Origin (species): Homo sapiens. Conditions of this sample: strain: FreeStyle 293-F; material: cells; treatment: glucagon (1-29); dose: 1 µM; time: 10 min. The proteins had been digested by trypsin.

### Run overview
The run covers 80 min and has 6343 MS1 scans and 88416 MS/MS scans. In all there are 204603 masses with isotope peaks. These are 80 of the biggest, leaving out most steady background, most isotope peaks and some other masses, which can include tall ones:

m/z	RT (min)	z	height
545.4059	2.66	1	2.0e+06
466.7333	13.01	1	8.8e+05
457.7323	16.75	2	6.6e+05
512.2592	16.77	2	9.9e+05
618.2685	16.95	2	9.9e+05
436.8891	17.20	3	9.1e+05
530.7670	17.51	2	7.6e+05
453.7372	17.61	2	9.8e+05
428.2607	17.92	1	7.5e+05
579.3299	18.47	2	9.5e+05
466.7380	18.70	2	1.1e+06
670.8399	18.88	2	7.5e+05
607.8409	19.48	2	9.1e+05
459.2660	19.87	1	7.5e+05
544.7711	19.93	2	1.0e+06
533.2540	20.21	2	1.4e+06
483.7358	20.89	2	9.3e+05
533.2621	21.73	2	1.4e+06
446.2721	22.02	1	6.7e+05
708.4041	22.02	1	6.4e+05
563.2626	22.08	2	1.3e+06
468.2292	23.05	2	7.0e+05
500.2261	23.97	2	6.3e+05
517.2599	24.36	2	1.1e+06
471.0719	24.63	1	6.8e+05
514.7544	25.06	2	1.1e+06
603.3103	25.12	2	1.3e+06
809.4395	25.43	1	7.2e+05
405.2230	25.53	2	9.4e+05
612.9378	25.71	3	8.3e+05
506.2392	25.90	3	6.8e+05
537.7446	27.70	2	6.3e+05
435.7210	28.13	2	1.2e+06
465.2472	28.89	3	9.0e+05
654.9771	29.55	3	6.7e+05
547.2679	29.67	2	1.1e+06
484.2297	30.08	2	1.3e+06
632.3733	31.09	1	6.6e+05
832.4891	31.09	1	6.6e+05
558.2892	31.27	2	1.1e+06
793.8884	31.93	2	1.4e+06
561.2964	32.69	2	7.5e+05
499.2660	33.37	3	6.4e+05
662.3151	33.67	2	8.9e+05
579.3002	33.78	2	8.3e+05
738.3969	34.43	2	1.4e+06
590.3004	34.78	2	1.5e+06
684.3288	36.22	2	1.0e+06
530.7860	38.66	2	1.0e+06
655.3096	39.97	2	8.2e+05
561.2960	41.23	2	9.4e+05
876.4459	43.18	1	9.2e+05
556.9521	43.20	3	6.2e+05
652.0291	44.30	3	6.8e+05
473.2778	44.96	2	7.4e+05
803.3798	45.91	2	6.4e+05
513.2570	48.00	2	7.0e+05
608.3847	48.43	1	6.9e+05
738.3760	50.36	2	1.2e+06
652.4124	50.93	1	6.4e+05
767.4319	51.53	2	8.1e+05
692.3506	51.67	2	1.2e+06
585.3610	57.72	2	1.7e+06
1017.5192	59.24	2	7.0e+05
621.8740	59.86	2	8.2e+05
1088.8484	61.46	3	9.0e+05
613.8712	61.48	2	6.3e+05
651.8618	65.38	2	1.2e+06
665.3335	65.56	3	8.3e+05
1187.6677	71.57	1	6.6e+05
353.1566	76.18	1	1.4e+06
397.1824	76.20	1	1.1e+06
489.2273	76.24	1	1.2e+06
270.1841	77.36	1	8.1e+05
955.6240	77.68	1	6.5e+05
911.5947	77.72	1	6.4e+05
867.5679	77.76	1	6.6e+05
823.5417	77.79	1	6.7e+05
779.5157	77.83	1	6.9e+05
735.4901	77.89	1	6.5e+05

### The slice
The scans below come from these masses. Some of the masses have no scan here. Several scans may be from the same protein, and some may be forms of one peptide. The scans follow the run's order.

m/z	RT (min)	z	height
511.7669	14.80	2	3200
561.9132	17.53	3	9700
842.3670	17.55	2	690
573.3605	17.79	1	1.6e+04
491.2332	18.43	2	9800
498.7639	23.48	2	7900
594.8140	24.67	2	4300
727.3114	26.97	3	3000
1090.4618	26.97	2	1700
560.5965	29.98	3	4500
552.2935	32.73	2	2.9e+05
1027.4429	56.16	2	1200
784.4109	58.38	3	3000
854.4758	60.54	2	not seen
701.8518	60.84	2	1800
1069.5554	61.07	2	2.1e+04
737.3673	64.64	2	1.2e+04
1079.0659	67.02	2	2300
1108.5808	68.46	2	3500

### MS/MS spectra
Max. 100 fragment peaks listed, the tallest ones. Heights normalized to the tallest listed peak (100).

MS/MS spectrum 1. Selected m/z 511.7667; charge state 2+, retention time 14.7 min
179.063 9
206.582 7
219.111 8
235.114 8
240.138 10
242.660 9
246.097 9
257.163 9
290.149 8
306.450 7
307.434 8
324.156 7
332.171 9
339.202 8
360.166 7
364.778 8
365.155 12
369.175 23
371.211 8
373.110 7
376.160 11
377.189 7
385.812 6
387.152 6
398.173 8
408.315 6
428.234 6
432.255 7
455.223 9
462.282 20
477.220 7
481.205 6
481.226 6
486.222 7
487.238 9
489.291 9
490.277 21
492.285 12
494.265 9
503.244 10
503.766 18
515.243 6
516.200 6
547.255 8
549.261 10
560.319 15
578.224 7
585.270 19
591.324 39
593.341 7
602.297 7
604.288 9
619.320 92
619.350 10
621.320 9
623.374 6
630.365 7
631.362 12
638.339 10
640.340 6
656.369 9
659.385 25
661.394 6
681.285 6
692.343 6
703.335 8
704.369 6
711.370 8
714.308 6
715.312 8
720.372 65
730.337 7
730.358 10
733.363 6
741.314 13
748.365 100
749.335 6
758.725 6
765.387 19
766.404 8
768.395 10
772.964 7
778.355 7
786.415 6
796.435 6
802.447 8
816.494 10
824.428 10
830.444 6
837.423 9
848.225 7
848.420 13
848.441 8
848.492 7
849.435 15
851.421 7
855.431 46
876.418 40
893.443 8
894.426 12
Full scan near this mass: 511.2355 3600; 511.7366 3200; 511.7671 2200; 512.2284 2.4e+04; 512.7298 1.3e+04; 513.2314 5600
Proposed sequence: unknown

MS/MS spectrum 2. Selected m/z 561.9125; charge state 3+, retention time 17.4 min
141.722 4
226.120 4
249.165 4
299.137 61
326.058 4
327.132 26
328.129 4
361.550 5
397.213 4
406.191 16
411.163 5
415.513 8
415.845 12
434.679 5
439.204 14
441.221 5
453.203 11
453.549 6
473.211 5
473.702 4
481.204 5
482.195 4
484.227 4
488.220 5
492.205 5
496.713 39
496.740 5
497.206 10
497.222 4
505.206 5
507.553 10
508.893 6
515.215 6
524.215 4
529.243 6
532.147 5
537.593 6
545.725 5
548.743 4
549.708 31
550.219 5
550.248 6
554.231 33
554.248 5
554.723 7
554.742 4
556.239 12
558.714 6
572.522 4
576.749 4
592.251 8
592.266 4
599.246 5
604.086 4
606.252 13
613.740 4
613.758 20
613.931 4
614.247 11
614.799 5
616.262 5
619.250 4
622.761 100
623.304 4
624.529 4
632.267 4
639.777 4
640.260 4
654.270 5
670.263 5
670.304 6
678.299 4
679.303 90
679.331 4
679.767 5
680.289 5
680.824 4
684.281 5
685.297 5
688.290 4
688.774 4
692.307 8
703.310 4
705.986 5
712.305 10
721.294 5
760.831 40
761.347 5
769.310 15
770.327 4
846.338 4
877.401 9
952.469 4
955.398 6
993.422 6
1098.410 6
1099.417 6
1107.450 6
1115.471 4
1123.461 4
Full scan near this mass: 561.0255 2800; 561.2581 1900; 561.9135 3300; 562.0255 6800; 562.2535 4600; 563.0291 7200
Proposed sequence: YYLHDDREGEGSDK - 0.99
Protein: Thyroid hormone receptor-associated protein 3 (THRAP3, Q9Y2W1)
Interpreted peaks: 406.191 is y(4), 592.251 is y(6), 721.294 is y(7), 877.401 is y(8), 439.204 is y(8)(2+), 496.713 is y(9)(2+), 1107.450 is y(10), 554.231 is y(10)(2+), 622.761 is y(11)(2+), 679.303 is y(12)(2+), 453.203 is y(12)(3+), 760.831 is y(13)(2+), 507.553 is y(13)(3+), 327.132 is b(2), 692.307 is b(5), 639.777 is b(10)(2+), 769.310 is b(13)(2+), 545.725 is y(10)-NH3(2+), 613.758 is y(11)-H2O(2+), 614.247 is y(11)-NH3(2+), 670.304 is y(12)-H2O(2+), 473.211 is b(7)-H2O(2+), 473.702 is b(7)-NH3(2+), 299.137 is a(2), 556.239 is p-NH3(3+), 481.204 is int LHDD, 524.215 is int HDDR

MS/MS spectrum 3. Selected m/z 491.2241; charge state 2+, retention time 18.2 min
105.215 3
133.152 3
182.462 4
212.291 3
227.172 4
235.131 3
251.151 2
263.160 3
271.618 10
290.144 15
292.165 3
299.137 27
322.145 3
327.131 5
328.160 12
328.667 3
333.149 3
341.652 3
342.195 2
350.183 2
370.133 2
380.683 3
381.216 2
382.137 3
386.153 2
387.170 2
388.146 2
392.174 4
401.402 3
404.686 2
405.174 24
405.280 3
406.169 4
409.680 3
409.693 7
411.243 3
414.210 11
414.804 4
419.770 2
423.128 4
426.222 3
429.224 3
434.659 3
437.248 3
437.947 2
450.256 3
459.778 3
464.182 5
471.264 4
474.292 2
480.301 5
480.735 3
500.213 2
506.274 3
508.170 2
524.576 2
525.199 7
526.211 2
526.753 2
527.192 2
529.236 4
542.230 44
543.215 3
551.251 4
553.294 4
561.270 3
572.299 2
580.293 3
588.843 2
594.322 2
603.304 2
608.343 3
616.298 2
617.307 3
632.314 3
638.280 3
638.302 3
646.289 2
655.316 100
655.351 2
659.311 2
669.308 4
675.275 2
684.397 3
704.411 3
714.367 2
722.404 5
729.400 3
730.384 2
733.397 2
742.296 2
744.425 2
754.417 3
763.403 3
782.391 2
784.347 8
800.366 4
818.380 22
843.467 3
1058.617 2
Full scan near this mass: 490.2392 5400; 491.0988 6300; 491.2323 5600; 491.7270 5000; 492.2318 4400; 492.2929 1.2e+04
Compared with scan 2, this peptide measures about 702.28 Da lighter. The peaks in common include that scan's b(2). Shifted by that mass, divided by the ion's charge: scan 2's y(10) to 405.174 (y(3) here), y(11)(2+) to 271.618 (y(4)(2+) here), y(12)(2+) to 328.160 (y(5)(2+) here), y(13)(2+) to 409.693 (y(6)(2+) here).
Proposed sequence: YYLHDDR - 0.99
Protein: Thyroid hormone receptor-associated protein 3 (THRAP3, Q9Y2W1)
Interpreted peaks: 290.144 is y(2), 405.174 is y(3), 542.230 is y(4), 271.618 is y(4)(2+), 655.316 is y(5), 328.160 is y(5)(2+), 818.380 is y(6), 409.693 is y(6)(2+), 327.131 is b(2), 388.146 is y(3)-NH3, 525.199 is y(4)-NH3, 638.280 is y(5)-NH3, 800.366 is y(6)-H2O, 299.137 is a(2), 251.151 is int LH, 414.210 is int YLH, 529.236 is int YLHD

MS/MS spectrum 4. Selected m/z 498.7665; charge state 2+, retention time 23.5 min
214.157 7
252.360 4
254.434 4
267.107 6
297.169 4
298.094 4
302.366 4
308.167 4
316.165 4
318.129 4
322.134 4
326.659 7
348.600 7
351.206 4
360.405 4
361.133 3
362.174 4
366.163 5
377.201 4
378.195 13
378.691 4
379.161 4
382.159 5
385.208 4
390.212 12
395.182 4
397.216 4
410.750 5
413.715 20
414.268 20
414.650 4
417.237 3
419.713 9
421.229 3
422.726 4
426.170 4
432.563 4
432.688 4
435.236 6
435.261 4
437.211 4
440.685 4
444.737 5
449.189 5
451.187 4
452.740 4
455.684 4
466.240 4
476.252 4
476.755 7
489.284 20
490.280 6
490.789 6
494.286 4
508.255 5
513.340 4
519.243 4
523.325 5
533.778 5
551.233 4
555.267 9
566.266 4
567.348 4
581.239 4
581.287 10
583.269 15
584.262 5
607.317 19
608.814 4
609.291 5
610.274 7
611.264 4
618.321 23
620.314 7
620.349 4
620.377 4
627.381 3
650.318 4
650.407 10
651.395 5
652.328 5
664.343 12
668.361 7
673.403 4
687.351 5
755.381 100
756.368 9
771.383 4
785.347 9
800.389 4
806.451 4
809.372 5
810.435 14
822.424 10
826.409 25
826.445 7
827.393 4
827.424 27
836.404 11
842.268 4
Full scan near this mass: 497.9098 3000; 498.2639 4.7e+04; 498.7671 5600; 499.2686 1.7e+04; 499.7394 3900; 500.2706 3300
Proposed sequence: [Carbamidomethyl]-LAHEVGWK - 0.85; alternatively none of these - 0.15
Protein: Large ribosomal subunit protein uL13 (RPL13A, P40429)
Interpreted peaks: 390.212 is y(3), 489.284 is y(4), 618.321 is y(5), 755.381 is y(6), 378.195 is y(6)(2+), 826.409 is y(7), 413.715 is y(7)(2+), 508.255 is b(4), 607.317 is b(5), 664.343 is b(6), 316.165 is y(2)-NH3, 214.157 is a(2), 437.211 is int AHEV

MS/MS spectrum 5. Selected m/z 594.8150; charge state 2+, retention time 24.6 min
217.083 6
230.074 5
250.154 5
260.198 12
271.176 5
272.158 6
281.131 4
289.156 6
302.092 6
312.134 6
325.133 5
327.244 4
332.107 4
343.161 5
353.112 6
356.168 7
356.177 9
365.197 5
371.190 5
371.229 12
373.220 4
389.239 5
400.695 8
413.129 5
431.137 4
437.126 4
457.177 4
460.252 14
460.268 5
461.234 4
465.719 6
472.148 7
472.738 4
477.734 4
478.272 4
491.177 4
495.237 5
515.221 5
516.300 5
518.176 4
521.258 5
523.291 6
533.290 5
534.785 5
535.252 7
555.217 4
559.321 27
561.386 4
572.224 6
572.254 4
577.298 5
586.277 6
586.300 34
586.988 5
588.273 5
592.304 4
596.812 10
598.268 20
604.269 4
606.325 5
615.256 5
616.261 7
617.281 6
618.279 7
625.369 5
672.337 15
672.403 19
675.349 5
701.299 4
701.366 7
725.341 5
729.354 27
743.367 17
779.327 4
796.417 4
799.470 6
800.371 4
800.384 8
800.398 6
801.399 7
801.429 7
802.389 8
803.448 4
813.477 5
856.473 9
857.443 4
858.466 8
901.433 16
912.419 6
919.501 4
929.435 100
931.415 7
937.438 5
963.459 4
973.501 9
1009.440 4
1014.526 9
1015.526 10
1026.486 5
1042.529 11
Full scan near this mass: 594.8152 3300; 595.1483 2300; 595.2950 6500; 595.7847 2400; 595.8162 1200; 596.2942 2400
Proposed sequence: RDNETLAELK - 0.99
Protein: Tropomodulin-3 (TMOD3, Q9NYL9)
Interpreted peaks: 260.198 is y(2), 389.239 is y(3), 460.268 is y(4), 803.448 is y(7), 515.221 is b(4), 616.261 is b(5), 729.354 is b(6), 800.384 is b(7), 400.695 is b(7)(2+), 929.435 is b(8), 1042.529 is b(9), 371.229 is y(3)-H2O, 1014.526 is y(9)-H2O, 598.268 is b(5)-H2O, 356.177 is b(6)-H2O(2+), 912.419 is b(8)-NH3, 588.273 is a(5), 901.433 is a(8), 586.300 is p-NH3(2+), 1015.526 is y(9)-H2O+i

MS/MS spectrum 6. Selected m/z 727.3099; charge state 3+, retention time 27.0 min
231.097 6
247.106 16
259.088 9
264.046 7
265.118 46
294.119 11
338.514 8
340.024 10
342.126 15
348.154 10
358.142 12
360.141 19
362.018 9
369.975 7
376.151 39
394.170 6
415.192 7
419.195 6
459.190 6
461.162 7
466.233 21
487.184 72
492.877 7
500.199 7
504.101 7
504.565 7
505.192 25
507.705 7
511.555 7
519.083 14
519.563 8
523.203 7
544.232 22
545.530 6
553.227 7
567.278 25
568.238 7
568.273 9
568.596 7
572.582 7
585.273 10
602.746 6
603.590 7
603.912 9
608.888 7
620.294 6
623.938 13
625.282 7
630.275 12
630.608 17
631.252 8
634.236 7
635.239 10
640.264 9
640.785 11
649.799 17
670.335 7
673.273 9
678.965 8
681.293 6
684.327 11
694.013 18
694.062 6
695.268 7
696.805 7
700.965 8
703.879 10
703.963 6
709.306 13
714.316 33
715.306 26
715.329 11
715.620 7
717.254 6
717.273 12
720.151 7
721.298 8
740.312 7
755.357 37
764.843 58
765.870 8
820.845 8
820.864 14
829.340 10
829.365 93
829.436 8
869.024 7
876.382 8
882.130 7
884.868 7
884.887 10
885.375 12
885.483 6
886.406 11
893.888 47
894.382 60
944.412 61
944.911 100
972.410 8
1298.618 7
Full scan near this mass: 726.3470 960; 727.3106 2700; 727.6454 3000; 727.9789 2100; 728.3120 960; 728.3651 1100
Proposed sequence: EYTEETEEREESTTGFDK - 0.99
Protein: Thyroid hormone receptor-associated protein 3 (THRAP3, Q9Y2W1)
Interpreted peaks: 466.233 is y(4), 567.278 is y(5), 755.357 is y(7), 585.273 is y(10)(2+), 649.799 is y(11)(2+), 714.316 is y(12)(2+), 764.843 is y(13)(2+), 829.365 is y(14)(2+), 893.888 is y(15)(2+), 944.412 is y(16)(2+), 523.203 is b(4), 640.785 is y(11)-H2O(2+), 820.845 is y(14)-NH3(2+), 884.887 is y(15)-H2O(2+), 885.375 is y(15)-NH3(2+), 376.151 is b(3)-H2O, 505.192 is b(4)-H2O, 634.236 is b(5)-H2O, 265.118 is a(2), 721.298 is p-H2O(3+), 360.141 is int TEE, 415.192 is int EER, 894.382 is y(15)(2+)+i, 944.911 is y(16)(2+)+i

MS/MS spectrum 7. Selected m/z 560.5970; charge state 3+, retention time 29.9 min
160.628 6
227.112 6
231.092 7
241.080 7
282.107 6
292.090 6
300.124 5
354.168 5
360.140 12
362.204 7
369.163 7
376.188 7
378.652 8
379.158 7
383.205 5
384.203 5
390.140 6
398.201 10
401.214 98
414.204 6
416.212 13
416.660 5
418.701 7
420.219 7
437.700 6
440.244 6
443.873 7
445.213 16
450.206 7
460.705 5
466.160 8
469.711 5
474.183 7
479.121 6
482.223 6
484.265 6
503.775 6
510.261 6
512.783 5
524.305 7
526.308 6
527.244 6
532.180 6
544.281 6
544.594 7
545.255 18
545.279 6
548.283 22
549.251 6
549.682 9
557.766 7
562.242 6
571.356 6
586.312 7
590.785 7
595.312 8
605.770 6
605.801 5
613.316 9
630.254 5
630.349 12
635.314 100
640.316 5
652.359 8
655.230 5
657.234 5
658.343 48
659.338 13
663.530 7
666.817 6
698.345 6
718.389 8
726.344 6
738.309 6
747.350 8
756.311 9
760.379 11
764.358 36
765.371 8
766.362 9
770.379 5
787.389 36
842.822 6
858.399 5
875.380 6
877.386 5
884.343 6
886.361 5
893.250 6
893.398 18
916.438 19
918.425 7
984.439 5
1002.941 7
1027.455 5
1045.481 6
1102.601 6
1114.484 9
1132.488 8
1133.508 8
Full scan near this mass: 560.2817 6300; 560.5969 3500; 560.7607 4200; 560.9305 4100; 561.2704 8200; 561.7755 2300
Proposed sequence: KTE[Carbamidomethyl]ELEEESFPER - 0.35; alternatively [Carbamidomethyl]-KTEELEEESFPER - 0.15; alternatively K[Carbamidomethyl]TEELEEESFPER - 0.10; alternatively none of these - 0.40
The site of the modification is ambiguous.
Protein: Thyroid hormone receptor-associated protein 3 (THRAP3, Q9Y2W1), if the peptide is right
Interpreted peaks for the leading candidate: 401.214 is y(3), 548.283 is y(4), 635.314 is y(5), 764.358 is y(6), 893.398 is y(7), 416.212 is b(3), 545.255 is b(4), 658.343 is b(5), 787.389 is b(6), 916.438 is b(7), 1045.481 is b(8), 1132.488 is b(9), 383.205 is y(3)-H2O, 875.380 is y(7)-H2O, 398.201 is b(3)-H2O, 527.244 is b(4)-H2O, 450.206 is b(7)-NH3(2+), 1027.455 is b(8)-H2O, 1114.484 is b(9)-H2O, 630.349 is a(5)

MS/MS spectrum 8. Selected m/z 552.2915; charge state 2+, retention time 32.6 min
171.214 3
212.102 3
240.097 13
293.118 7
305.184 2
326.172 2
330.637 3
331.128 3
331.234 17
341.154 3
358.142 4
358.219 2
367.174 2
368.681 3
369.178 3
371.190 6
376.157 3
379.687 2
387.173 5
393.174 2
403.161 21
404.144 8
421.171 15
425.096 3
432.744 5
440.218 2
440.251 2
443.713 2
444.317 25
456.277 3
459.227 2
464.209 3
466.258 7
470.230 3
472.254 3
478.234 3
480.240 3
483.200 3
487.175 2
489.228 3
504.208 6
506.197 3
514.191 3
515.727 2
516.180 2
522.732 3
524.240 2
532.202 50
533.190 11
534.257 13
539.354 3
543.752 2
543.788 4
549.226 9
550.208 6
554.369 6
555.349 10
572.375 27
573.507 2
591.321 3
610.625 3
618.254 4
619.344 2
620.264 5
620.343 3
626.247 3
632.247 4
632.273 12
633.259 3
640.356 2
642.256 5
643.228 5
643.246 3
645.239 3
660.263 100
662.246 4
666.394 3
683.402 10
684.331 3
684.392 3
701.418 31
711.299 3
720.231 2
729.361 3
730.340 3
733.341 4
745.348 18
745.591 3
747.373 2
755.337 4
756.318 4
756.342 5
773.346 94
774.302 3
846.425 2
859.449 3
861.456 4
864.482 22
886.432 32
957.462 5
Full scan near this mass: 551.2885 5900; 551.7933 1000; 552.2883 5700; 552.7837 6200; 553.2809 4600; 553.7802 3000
Proposed sequence: [Carbamidomethyl]-M[Oxidation]TPEQLAIK - 0.60; alternatively none of these - 0.40
Protein: 26S proteasome non-ATPase regulatory subunit 14 (PSMD14, O00487), if the peptide is right
Interpreted peaks: 331.234 is y(3), 444.317 is y(4), 572.375 is y(5), 701.418 is y(6), 403.161 is b(3), 532.202 is b(4), 660.263 is b(5), 773.346 is b(6), 957.462 is b(8), 555.349 is y(5)-NH3, 683.402 is y(6)-H2O, 684.392 is y(6)-NH3, 514.191 is b(4)-H2O, 642.256 is b(5)-H2O, 643.246 is b(5)-NH3, 755.337 is b(6)-H2O, 756.318 is b(6)-NH3, 504.208 is a(4), 745.348 is a(6), 371.190 is int EQL

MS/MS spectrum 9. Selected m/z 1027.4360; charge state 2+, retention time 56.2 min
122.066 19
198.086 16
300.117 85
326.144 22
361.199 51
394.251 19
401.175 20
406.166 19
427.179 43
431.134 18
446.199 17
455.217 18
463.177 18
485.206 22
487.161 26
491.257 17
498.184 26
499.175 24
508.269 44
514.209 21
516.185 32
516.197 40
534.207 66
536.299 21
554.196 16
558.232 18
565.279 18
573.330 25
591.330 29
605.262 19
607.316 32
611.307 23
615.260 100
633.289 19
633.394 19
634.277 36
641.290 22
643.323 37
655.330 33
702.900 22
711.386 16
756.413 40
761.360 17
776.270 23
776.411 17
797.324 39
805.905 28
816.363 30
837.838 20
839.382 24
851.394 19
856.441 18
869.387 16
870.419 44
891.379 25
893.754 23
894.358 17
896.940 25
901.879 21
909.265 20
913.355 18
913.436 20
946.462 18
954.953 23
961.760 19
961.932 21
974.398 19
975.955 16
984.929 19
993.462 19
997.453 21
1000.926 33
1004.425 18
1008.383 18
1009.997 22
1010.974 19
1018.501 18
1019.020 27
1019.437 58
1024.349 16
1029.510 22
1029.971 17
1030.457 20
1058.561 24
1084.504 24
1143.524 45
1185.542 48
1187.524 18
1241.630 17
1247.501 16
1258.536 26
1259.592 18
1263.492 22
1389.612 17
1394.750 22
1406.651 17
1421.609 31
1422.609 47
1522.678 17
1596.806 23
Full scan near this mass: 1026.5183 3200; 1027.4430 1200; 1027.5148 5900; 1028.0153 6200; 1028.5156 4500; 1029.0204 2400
Proposed sequence: STESEVYDDGTNTFFWR - 0.99
Protein: Phosphatidylserine synthase 2 (PTDSS2, Q9BVG9)
Interpreted peaks: 361.199 is y(2), 508.269 is y(3), 655.330 is y(4), 870.419 is y(6), 1143.524 is y(9), 1258.536 is y(10), 1421.609 is y(11), 534.207 is b(5), 816.363 is y(13)-H2O(2+), 300.117 is b(3)-H2O, 516.197 is b(5)-H2O, 615.260 is b(6)-H2O, 1008.383 is b(9)-H2O, 1422.609 is y(11)+i

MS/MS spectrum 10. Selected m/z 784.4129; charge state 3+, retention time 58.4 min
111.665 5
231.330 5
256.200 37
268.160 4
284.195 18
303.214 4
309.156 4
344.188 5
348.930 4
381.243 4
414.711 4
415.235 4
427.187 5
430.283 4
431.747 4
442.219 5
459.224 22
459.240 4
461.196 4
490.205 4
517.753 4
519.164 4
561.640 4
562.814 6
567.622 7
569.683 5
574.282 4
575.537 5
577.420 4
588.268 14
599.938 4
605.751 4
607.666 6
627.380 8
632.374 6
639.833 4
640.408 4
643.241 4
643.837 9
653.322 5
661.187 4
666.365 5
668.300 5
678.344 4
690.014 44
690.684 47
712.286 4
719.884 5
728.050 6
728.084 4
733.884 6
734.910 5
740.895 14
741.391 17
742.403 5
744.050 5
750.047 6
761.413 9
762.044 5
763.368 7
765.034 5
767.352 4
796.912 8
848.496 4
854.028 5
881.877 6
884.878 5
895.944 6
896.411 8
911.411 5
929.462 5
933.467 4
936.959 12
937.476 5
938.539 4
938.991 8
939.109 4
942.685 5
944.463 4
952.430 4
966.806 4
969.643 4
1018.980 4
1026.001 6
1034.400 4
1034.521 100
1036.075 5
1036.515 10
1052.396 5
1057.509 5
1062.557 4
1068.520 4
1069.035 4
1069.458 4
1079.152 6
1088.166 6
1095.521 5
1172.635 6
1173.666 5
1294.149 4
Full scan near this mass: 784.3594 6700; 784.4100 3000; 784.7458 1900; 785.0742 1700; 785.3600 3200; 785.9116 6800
Proposed sequence: [Carbamidomethyl]-ILPVFDEPPNPTNVEESLKR - 0.65; alternatively none of these - 0.35
Protein: Tropomodulin-3 (TMOD3, Q9NYL9), if the peptide is right
Interpreted peaks: 303.214 is y(2), 632.374 is y(5), 761.413 is y(6), 1172.635 is y(10), 643.837 is y(11)(2+), 740.895 is y(13)(2+), 1034.521 is y(18)(2+), 690.014 is y(18)(3+), 284.195 is b(2), 381.243 is b(3), 627.380 is b(5), 742.403 is b(6), 796.912 is y(14)-NH3(2+), 1026.001 is y(18)-NH3(2+), 256.200 is a(2), 309.156 is int PPN, 459.224 is int PVFD, 588.268 is int PVFDE, 741.391 is y(13)(2+)+i

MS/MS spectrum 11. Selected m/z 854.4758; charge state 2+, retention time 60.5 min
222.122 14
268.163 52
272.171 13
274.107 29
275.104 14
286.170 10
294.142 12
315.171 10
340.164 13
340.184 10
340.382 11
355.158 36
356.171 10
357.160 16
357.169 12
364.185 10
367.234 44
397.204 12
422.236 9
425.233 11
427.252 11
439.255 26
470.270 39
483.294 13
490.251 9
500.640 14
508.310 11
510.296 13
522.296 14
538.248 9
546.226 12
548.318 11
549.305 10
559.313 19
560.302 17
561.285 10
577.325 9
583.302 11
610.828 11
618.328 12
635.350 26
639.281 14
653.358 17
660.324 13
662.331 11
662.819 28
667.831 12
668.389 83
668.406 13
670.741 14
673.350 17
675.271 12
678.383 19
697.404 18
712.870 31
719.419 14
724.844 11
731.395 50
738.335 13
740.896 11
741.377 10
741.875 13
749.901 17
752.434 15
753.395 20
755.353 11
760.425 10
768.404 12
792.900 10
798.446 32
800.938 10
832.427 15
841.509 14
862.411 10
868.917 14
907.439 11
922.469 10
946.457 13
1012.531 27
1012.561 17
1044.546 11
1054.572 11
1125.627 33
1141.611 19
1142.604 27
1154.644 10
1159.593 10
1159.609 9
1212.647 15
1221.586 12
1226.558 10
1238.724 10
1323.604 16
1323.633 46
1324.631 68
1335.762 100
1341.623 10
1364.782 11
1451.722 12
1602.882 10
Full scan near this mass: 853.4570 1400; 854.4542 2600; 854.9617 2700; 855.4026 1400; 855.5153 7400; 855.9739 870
Proposed sequence: DASVPLIDVTNLPTPR - 0.90
Protein: Exocyst complex component 4 (EXOC4, Q96A65)
Interpreted peaks: 272.171 is y(2), 470.270 is y(4), 697.404 is y(6), 798.446 is y(7), 1012.531 is y(9), 1125.627 is y(10), 1238.724 is y(11), 1335.762 is y(12), 668.389 is y(12)(2+), 274.107 is b(3), 583.302 is b(6), 752.434 is y(14)-H2O(2+), 355.158 is b(4)-H2O, 678.383 is b(7)-H2O, 439.255 is int PLID

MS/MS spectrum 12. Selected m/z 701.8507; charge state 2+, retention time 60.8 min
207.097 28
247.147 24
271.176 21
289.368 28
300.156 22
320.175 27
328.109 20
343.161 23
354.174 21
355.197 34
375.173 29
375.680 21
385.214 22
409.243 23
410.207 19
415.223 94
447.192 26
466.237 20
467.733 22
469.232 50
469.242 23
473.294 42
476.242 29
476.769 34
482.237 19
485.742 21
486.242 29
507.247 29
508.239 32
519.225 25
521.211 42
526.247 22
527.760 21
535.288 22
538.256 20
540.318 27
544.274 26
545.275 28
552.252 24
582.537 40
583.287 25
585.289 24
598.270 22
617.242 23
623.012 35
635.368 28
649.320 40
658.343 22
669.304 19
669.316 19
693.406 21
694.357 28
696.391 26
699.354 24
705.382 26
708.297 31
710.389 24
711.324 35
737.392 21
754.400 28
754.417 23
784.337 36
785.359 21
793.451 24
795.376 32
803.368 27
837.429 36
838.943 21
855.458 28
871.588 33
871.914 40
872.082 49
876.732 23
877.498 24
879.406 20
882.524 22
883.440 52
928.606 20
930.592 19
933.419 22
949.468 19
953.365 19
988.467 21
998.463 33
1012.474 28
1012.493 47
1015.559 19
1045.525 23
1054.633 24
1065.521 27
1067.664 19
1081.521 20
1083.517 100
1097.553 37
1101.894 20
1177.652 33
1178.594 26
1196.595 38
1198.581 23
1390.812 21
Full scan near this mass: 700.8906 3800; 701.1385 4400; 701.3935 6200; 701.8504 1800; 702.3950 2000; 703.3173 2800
Proposed sequence: VSLDPELEEALTS - 0.99
Protein: Tropomodulin-3 (TMOD3, Q9NYL9)
Interpreted peaks: 207.097 is y(2), 988.467 is y(9), 415.223 is b(4), 754.400 is b(7), 883.440 is b(8), 1012.474 is b(9), 1083.517 is b(10), 1196.595 is b(11), 1198.581 is y(11)-H2O, 1065.521 is b(10)-H2O, 1178.594 is b(11)-H2O

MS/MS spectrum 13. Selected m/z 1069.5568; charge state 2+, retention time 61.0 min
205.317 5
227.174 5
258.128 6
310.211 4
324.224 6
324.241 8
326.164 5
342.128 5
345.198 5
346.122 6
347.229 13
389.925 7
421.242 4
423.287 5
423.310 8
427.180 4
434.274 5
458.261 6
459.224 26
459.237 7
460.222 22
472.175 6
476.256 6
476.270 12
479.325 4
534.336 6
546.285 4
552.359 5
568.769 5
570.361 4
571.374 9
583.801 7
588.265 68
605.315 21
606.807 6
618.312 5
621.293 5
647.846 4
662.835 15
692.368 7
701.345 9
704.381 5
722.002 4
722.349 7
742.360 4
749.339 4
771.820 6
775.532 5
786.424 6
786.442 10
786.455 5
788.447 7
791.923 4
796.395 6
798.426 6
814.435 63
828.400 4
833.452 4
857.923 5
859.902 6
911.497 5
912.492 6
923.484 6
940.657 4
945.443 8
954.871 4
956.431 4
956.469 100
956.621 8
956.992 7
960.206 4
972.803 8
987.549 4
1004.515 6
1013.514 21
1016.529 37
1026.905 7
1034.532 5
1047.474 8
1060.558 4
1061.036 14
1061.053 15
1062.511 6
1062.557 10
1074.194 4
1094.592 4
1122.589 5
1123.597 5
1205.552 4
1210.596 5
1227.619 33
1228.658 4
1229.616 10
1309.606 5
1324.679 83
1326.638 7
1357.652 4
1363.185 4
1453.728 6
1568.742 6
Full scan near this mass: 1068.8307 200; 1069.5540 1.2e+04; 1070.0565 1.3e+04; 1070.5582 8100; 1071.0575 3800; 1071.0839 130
Proposed sequence: ILPVFDEPPNPTNVEESLK - 0.99
Protein: Tropomodulin-3 (TMOD3, Q9NYL9)
Interpreted peaks: 347.229 is y(3), 476.270 is y(4), 605.315 is y(5), 704.381 is y(6), 1016.529 is y(9), 1227.619 is y(11), 1324.679 is y(12), 662.835 is y(12)(2+), 1453.728 is y(13), 1568.742 is y(14), 956.469 is y(17)(2+), 227.174 is b(2), 324.224 is b(3), 570.361 is b(5), 814.435 is b(7), 911.497 is b(8), 1122.589 is b(10), 458.261 is y(4)-H2O, 459.237 is y(4)-NH3, 1210.596 is y(11)-NH3, 1004.515 is y(18)-NH3(2+), 552.359 is b(5)-H2O, 786.442 is a(7), 1094.592 is a(10), 1060.558 is p-H2O(2+), 1061.036 is p-NH3(2+), 310.211 is int LPV, 342.128 is int DEP, 346.122 is int EES, 459.224 is int PVFD, 588.265 is int PVFDE, 1123.597 is b(10)+i

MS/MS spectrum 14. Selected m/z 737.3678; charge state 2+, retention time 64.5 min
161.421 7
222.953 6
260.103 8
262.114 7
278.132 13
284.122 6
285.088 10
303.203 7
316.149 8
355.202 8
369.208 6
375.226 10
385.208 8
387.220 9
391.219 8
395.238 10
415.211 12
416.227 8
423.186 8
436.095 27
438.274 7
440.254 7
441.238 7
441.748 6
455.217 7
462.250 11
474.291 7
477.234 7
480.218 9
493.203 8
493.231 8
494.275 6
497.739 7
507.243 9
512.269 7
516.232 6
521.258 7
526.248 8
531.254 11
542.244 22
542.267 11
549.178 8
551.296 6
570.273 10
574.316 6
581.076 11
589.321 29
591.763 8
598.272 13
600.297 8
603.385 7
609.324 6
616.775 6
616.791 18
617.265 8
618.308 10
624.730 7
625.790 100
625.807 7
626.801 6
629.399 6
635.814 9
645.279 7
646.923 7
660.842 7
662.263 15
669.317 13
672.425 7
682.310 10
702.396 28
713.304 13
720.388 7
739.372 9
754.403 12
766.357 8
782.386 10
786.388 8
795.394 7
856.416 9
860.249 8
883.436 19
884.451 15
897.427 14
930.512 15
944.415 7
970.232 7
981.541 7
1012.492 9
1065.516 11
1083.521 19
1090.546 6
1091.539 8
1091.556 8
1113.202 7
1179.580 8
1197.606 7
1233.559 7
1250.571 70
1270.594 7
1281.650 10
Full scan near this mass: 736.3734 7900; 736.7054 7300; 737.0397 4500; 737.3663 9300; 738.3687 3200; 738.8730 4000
Relative to scan 12, the neutral mass is about 71.03 Da heavier. The peaks in common include scan 12's b(7), b(8), b(9) and b(10). Shifted by that mass: scan 12's y(2) to 278.132 (y(3) here).
Proposed sequence: VSLDPELEEALTSA - 0.85; alternatively none of these - 0.15
Protein: Tropomodulin-3 (TMOD3, Q9NYL9)
Interpreted peaks: 278.132 is y(3), 391.219 is y(4), 462.250 is y(5), 415.211 is b(4), 512.269 is b(5), 754.403 is b(7), 883.436 is b(8), 1012.492 is b(9), 1083.521 is b(10), 1065.516 is b(10)-H2O, 387.220 is a(4)

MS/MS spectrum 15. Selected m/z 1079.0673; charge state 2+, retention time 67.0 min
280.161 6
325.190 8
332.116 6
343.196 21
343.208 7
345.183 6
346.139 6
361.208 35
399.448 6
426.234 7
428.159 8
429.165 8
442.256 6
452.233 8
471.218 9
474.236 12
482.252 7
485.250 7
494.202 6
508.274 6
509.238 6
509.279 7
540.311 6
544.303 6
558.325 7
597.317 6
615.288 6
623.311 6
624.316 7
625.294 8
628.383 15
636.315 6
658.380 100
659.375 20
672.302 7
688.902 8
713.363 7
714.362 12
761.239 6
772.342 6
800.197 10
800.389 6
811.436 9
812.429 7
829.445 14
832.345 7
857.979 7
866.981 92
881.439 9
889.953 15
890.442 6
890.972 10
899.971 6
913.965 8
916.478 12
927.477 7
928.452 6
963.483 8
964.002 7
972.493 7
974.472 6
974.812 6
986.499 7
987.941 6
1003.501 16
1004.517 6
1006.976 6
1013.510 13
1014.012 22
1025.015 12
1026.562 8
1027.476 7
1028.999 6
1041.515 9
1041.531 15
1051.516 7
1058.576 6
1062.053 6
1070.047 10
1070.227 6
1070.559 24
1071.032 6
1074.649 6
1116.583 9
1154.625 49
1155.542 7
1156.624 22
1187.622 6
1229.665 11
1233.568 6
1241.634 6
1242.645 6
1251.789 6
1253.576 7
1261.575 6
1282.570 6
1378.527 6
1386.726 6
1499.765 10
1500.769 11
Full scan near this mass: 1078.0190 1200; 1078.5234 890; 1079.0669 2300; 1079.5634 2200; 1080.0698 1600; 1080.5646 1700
Proposed sequence: SIFHEVSQLISSGNPTVQTL - 0.99
Protein: Exportin-4 (XPO4, Q9C0E2)
Interpreted peaks: 361.208 is y(3), 658.380 is y(6), 829.445 is y(8), 916.478 is y(9), 1003.501 is y(10), 1116.583 is y(11), 1229.665 is y(12), 485.250 is b(4), 713.363 is b(6), 800.389 is b(7), 928.452 is b(8), 1041.531 is b(9), 1154.625 is b(10), 1241.634 is b(11), 1499.765 is b(14), 1013.510 is b(19)(2+), 343.196 is y(3)-H2O, 544.303 is y(5)-NH3, 811.436 is y(8)-H2O, 812.429 is y(8)-NH3, 1026.562 is y(19)-H2O(2+), 889.953 is b(17)-H2O(2+), 890.442 is b(17)-NH3(2+), 1004.517 is b(19)-H2O(2+), 1070.047 is p-H2O(2+), 1070.559 is p-NH3(2+), 426.234 is int PTVQ, 1014.012 is b(19)(2+)+i, 1242.645 is b(11)+i, 1500.769 is b(14)+i

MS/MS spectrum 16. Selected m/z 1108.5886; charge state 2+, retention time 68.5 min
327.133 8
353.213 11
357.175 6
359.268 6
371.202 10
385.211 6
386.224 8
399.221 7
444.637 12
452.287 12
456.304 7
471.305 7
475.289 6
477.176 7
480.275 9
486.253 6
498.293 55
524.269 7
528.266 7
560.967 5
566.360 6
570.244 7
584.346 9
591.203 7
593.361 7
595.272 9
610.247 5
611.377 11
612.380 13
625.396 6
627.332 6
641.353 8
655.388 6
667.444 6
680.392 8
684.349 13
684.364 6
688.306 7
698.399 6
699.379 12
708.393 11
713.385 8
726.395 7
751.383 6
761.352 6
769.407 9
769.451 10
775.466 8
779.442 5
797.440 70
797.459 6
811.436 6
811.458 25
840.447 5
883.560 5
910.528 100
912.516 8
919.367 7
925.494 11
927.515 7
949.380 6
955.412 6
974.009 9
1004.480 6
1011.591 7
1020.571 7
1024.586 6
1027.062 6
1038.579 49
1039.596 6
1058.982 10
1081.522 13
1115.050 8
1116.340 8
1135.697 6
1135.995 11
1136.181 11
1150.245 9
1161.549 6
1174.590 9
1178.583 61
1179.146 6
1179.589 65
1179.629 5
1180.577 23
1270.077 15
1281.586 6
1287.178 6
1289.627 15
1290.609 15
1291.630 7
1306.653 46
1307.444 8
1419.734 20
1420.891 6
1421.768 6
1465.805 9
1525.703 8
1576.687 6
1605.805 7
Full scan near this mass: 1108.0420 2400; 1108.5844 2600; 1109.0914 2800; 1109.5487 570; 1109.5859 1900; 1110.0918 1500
Proposed sequence: AVVDLIDAIQPGC[Carbamidomethyl]INYDLVK - 0.99
Protein: Plastin-3 (PLS3, P13797)
Interpreted peaks: 359.268 is y(3), 1081.522 is y(9), 1178.583 is y(10), 1306.653 is y(11), 1419.734 is y(12), 1605.805 is y(14), 974.009 is y(17)(2+), 385.211 is b(4), 498.293 is b(5), 611.377 is b(6), 726.395 is b(7), 797.440 is b(8), 910.528 is b(9), 1038.579 is b(10), 1161.549 is y(10)-NH3, 1289.627 is y(11)-NH3, 480.275 is b(5)-H2O, 593.361 is b(6)-H2O, 708.393 is b(7)-H2O, 779.442 is b(8)-H2O, 1020.571 is b(10)-H2O, 769.451 is a(8), 1179.589 is y(10)+i

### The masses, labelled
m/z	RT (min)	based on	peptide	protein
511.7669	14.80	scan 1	not assigned	-
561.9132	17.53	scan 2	YYLHDDREGEGSDK	THRAP3
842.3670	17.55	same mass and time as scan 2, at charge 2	YYLHDDREGEGSDK	THRAP3
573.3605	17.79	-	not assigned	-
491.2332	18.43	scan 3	YYLHDDR	THRAP3
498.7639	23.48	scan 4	[Carbamidomethyl]-LAHEVGWK	RPL13A
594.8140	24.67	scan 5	RDNETLAELK	TMOD3
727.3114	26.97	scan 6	EYTEETEEREESTTGFDK	THRAP3
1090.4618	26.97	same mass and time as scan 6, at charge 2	EYTEETEEREESTTGFDK	THRAP3
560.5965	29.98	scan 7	KTE[Carbamidomethyl]ELEEESFPER (only a guess)	THRAP3, if the peptide is right
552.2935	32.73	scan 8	[Carbamidomethyl]-M[Oxidation]TPEQLAIK (uncertain)	PSMD14, if the peptide is right
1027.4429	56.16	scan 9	STESEVYDDGTNTFFWR	PTDSS2
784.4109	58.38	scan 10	[Carbamidomethyl]-ILPVFDEPPNPTNVEESLKR (uncertain)	TMOD3, if the peptide is right
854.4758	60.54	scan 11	DASVPLIDVTNLPTPR	EXOC4
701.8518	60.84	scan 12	VSLDPELEEALTS	TMOD3
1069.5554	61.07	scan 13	ILPVFDEPPNPTNVEESLK	TMOD3
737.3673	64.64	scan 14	VSLDPELEEALTSA	TMOD3
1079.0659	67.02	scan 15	SIFHEVSQLISSGNPTVQTL	XPO4
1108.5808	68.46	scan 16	AVVDLIDAIQPGC[Carbamidomethyl]INYDLVK	PLS3

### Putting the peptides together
- Scans 2, 3 and 6: 3 peptides of Thyroid hormone receptor-associated protein 3 (THRAP3, Q9Y2W1). These scans cover residues 794-811 and 880-893 of its 955 residues. Scan 7 may belong here too.
- Scans 5, 12, 13 and 14: 4 peptides of Tropomodulin-3 (TMOD3, Q9NYL9). These scans cover residues 113-126, 173-191 and 280-289 of its 352 residues. Scan 10 may belong here too.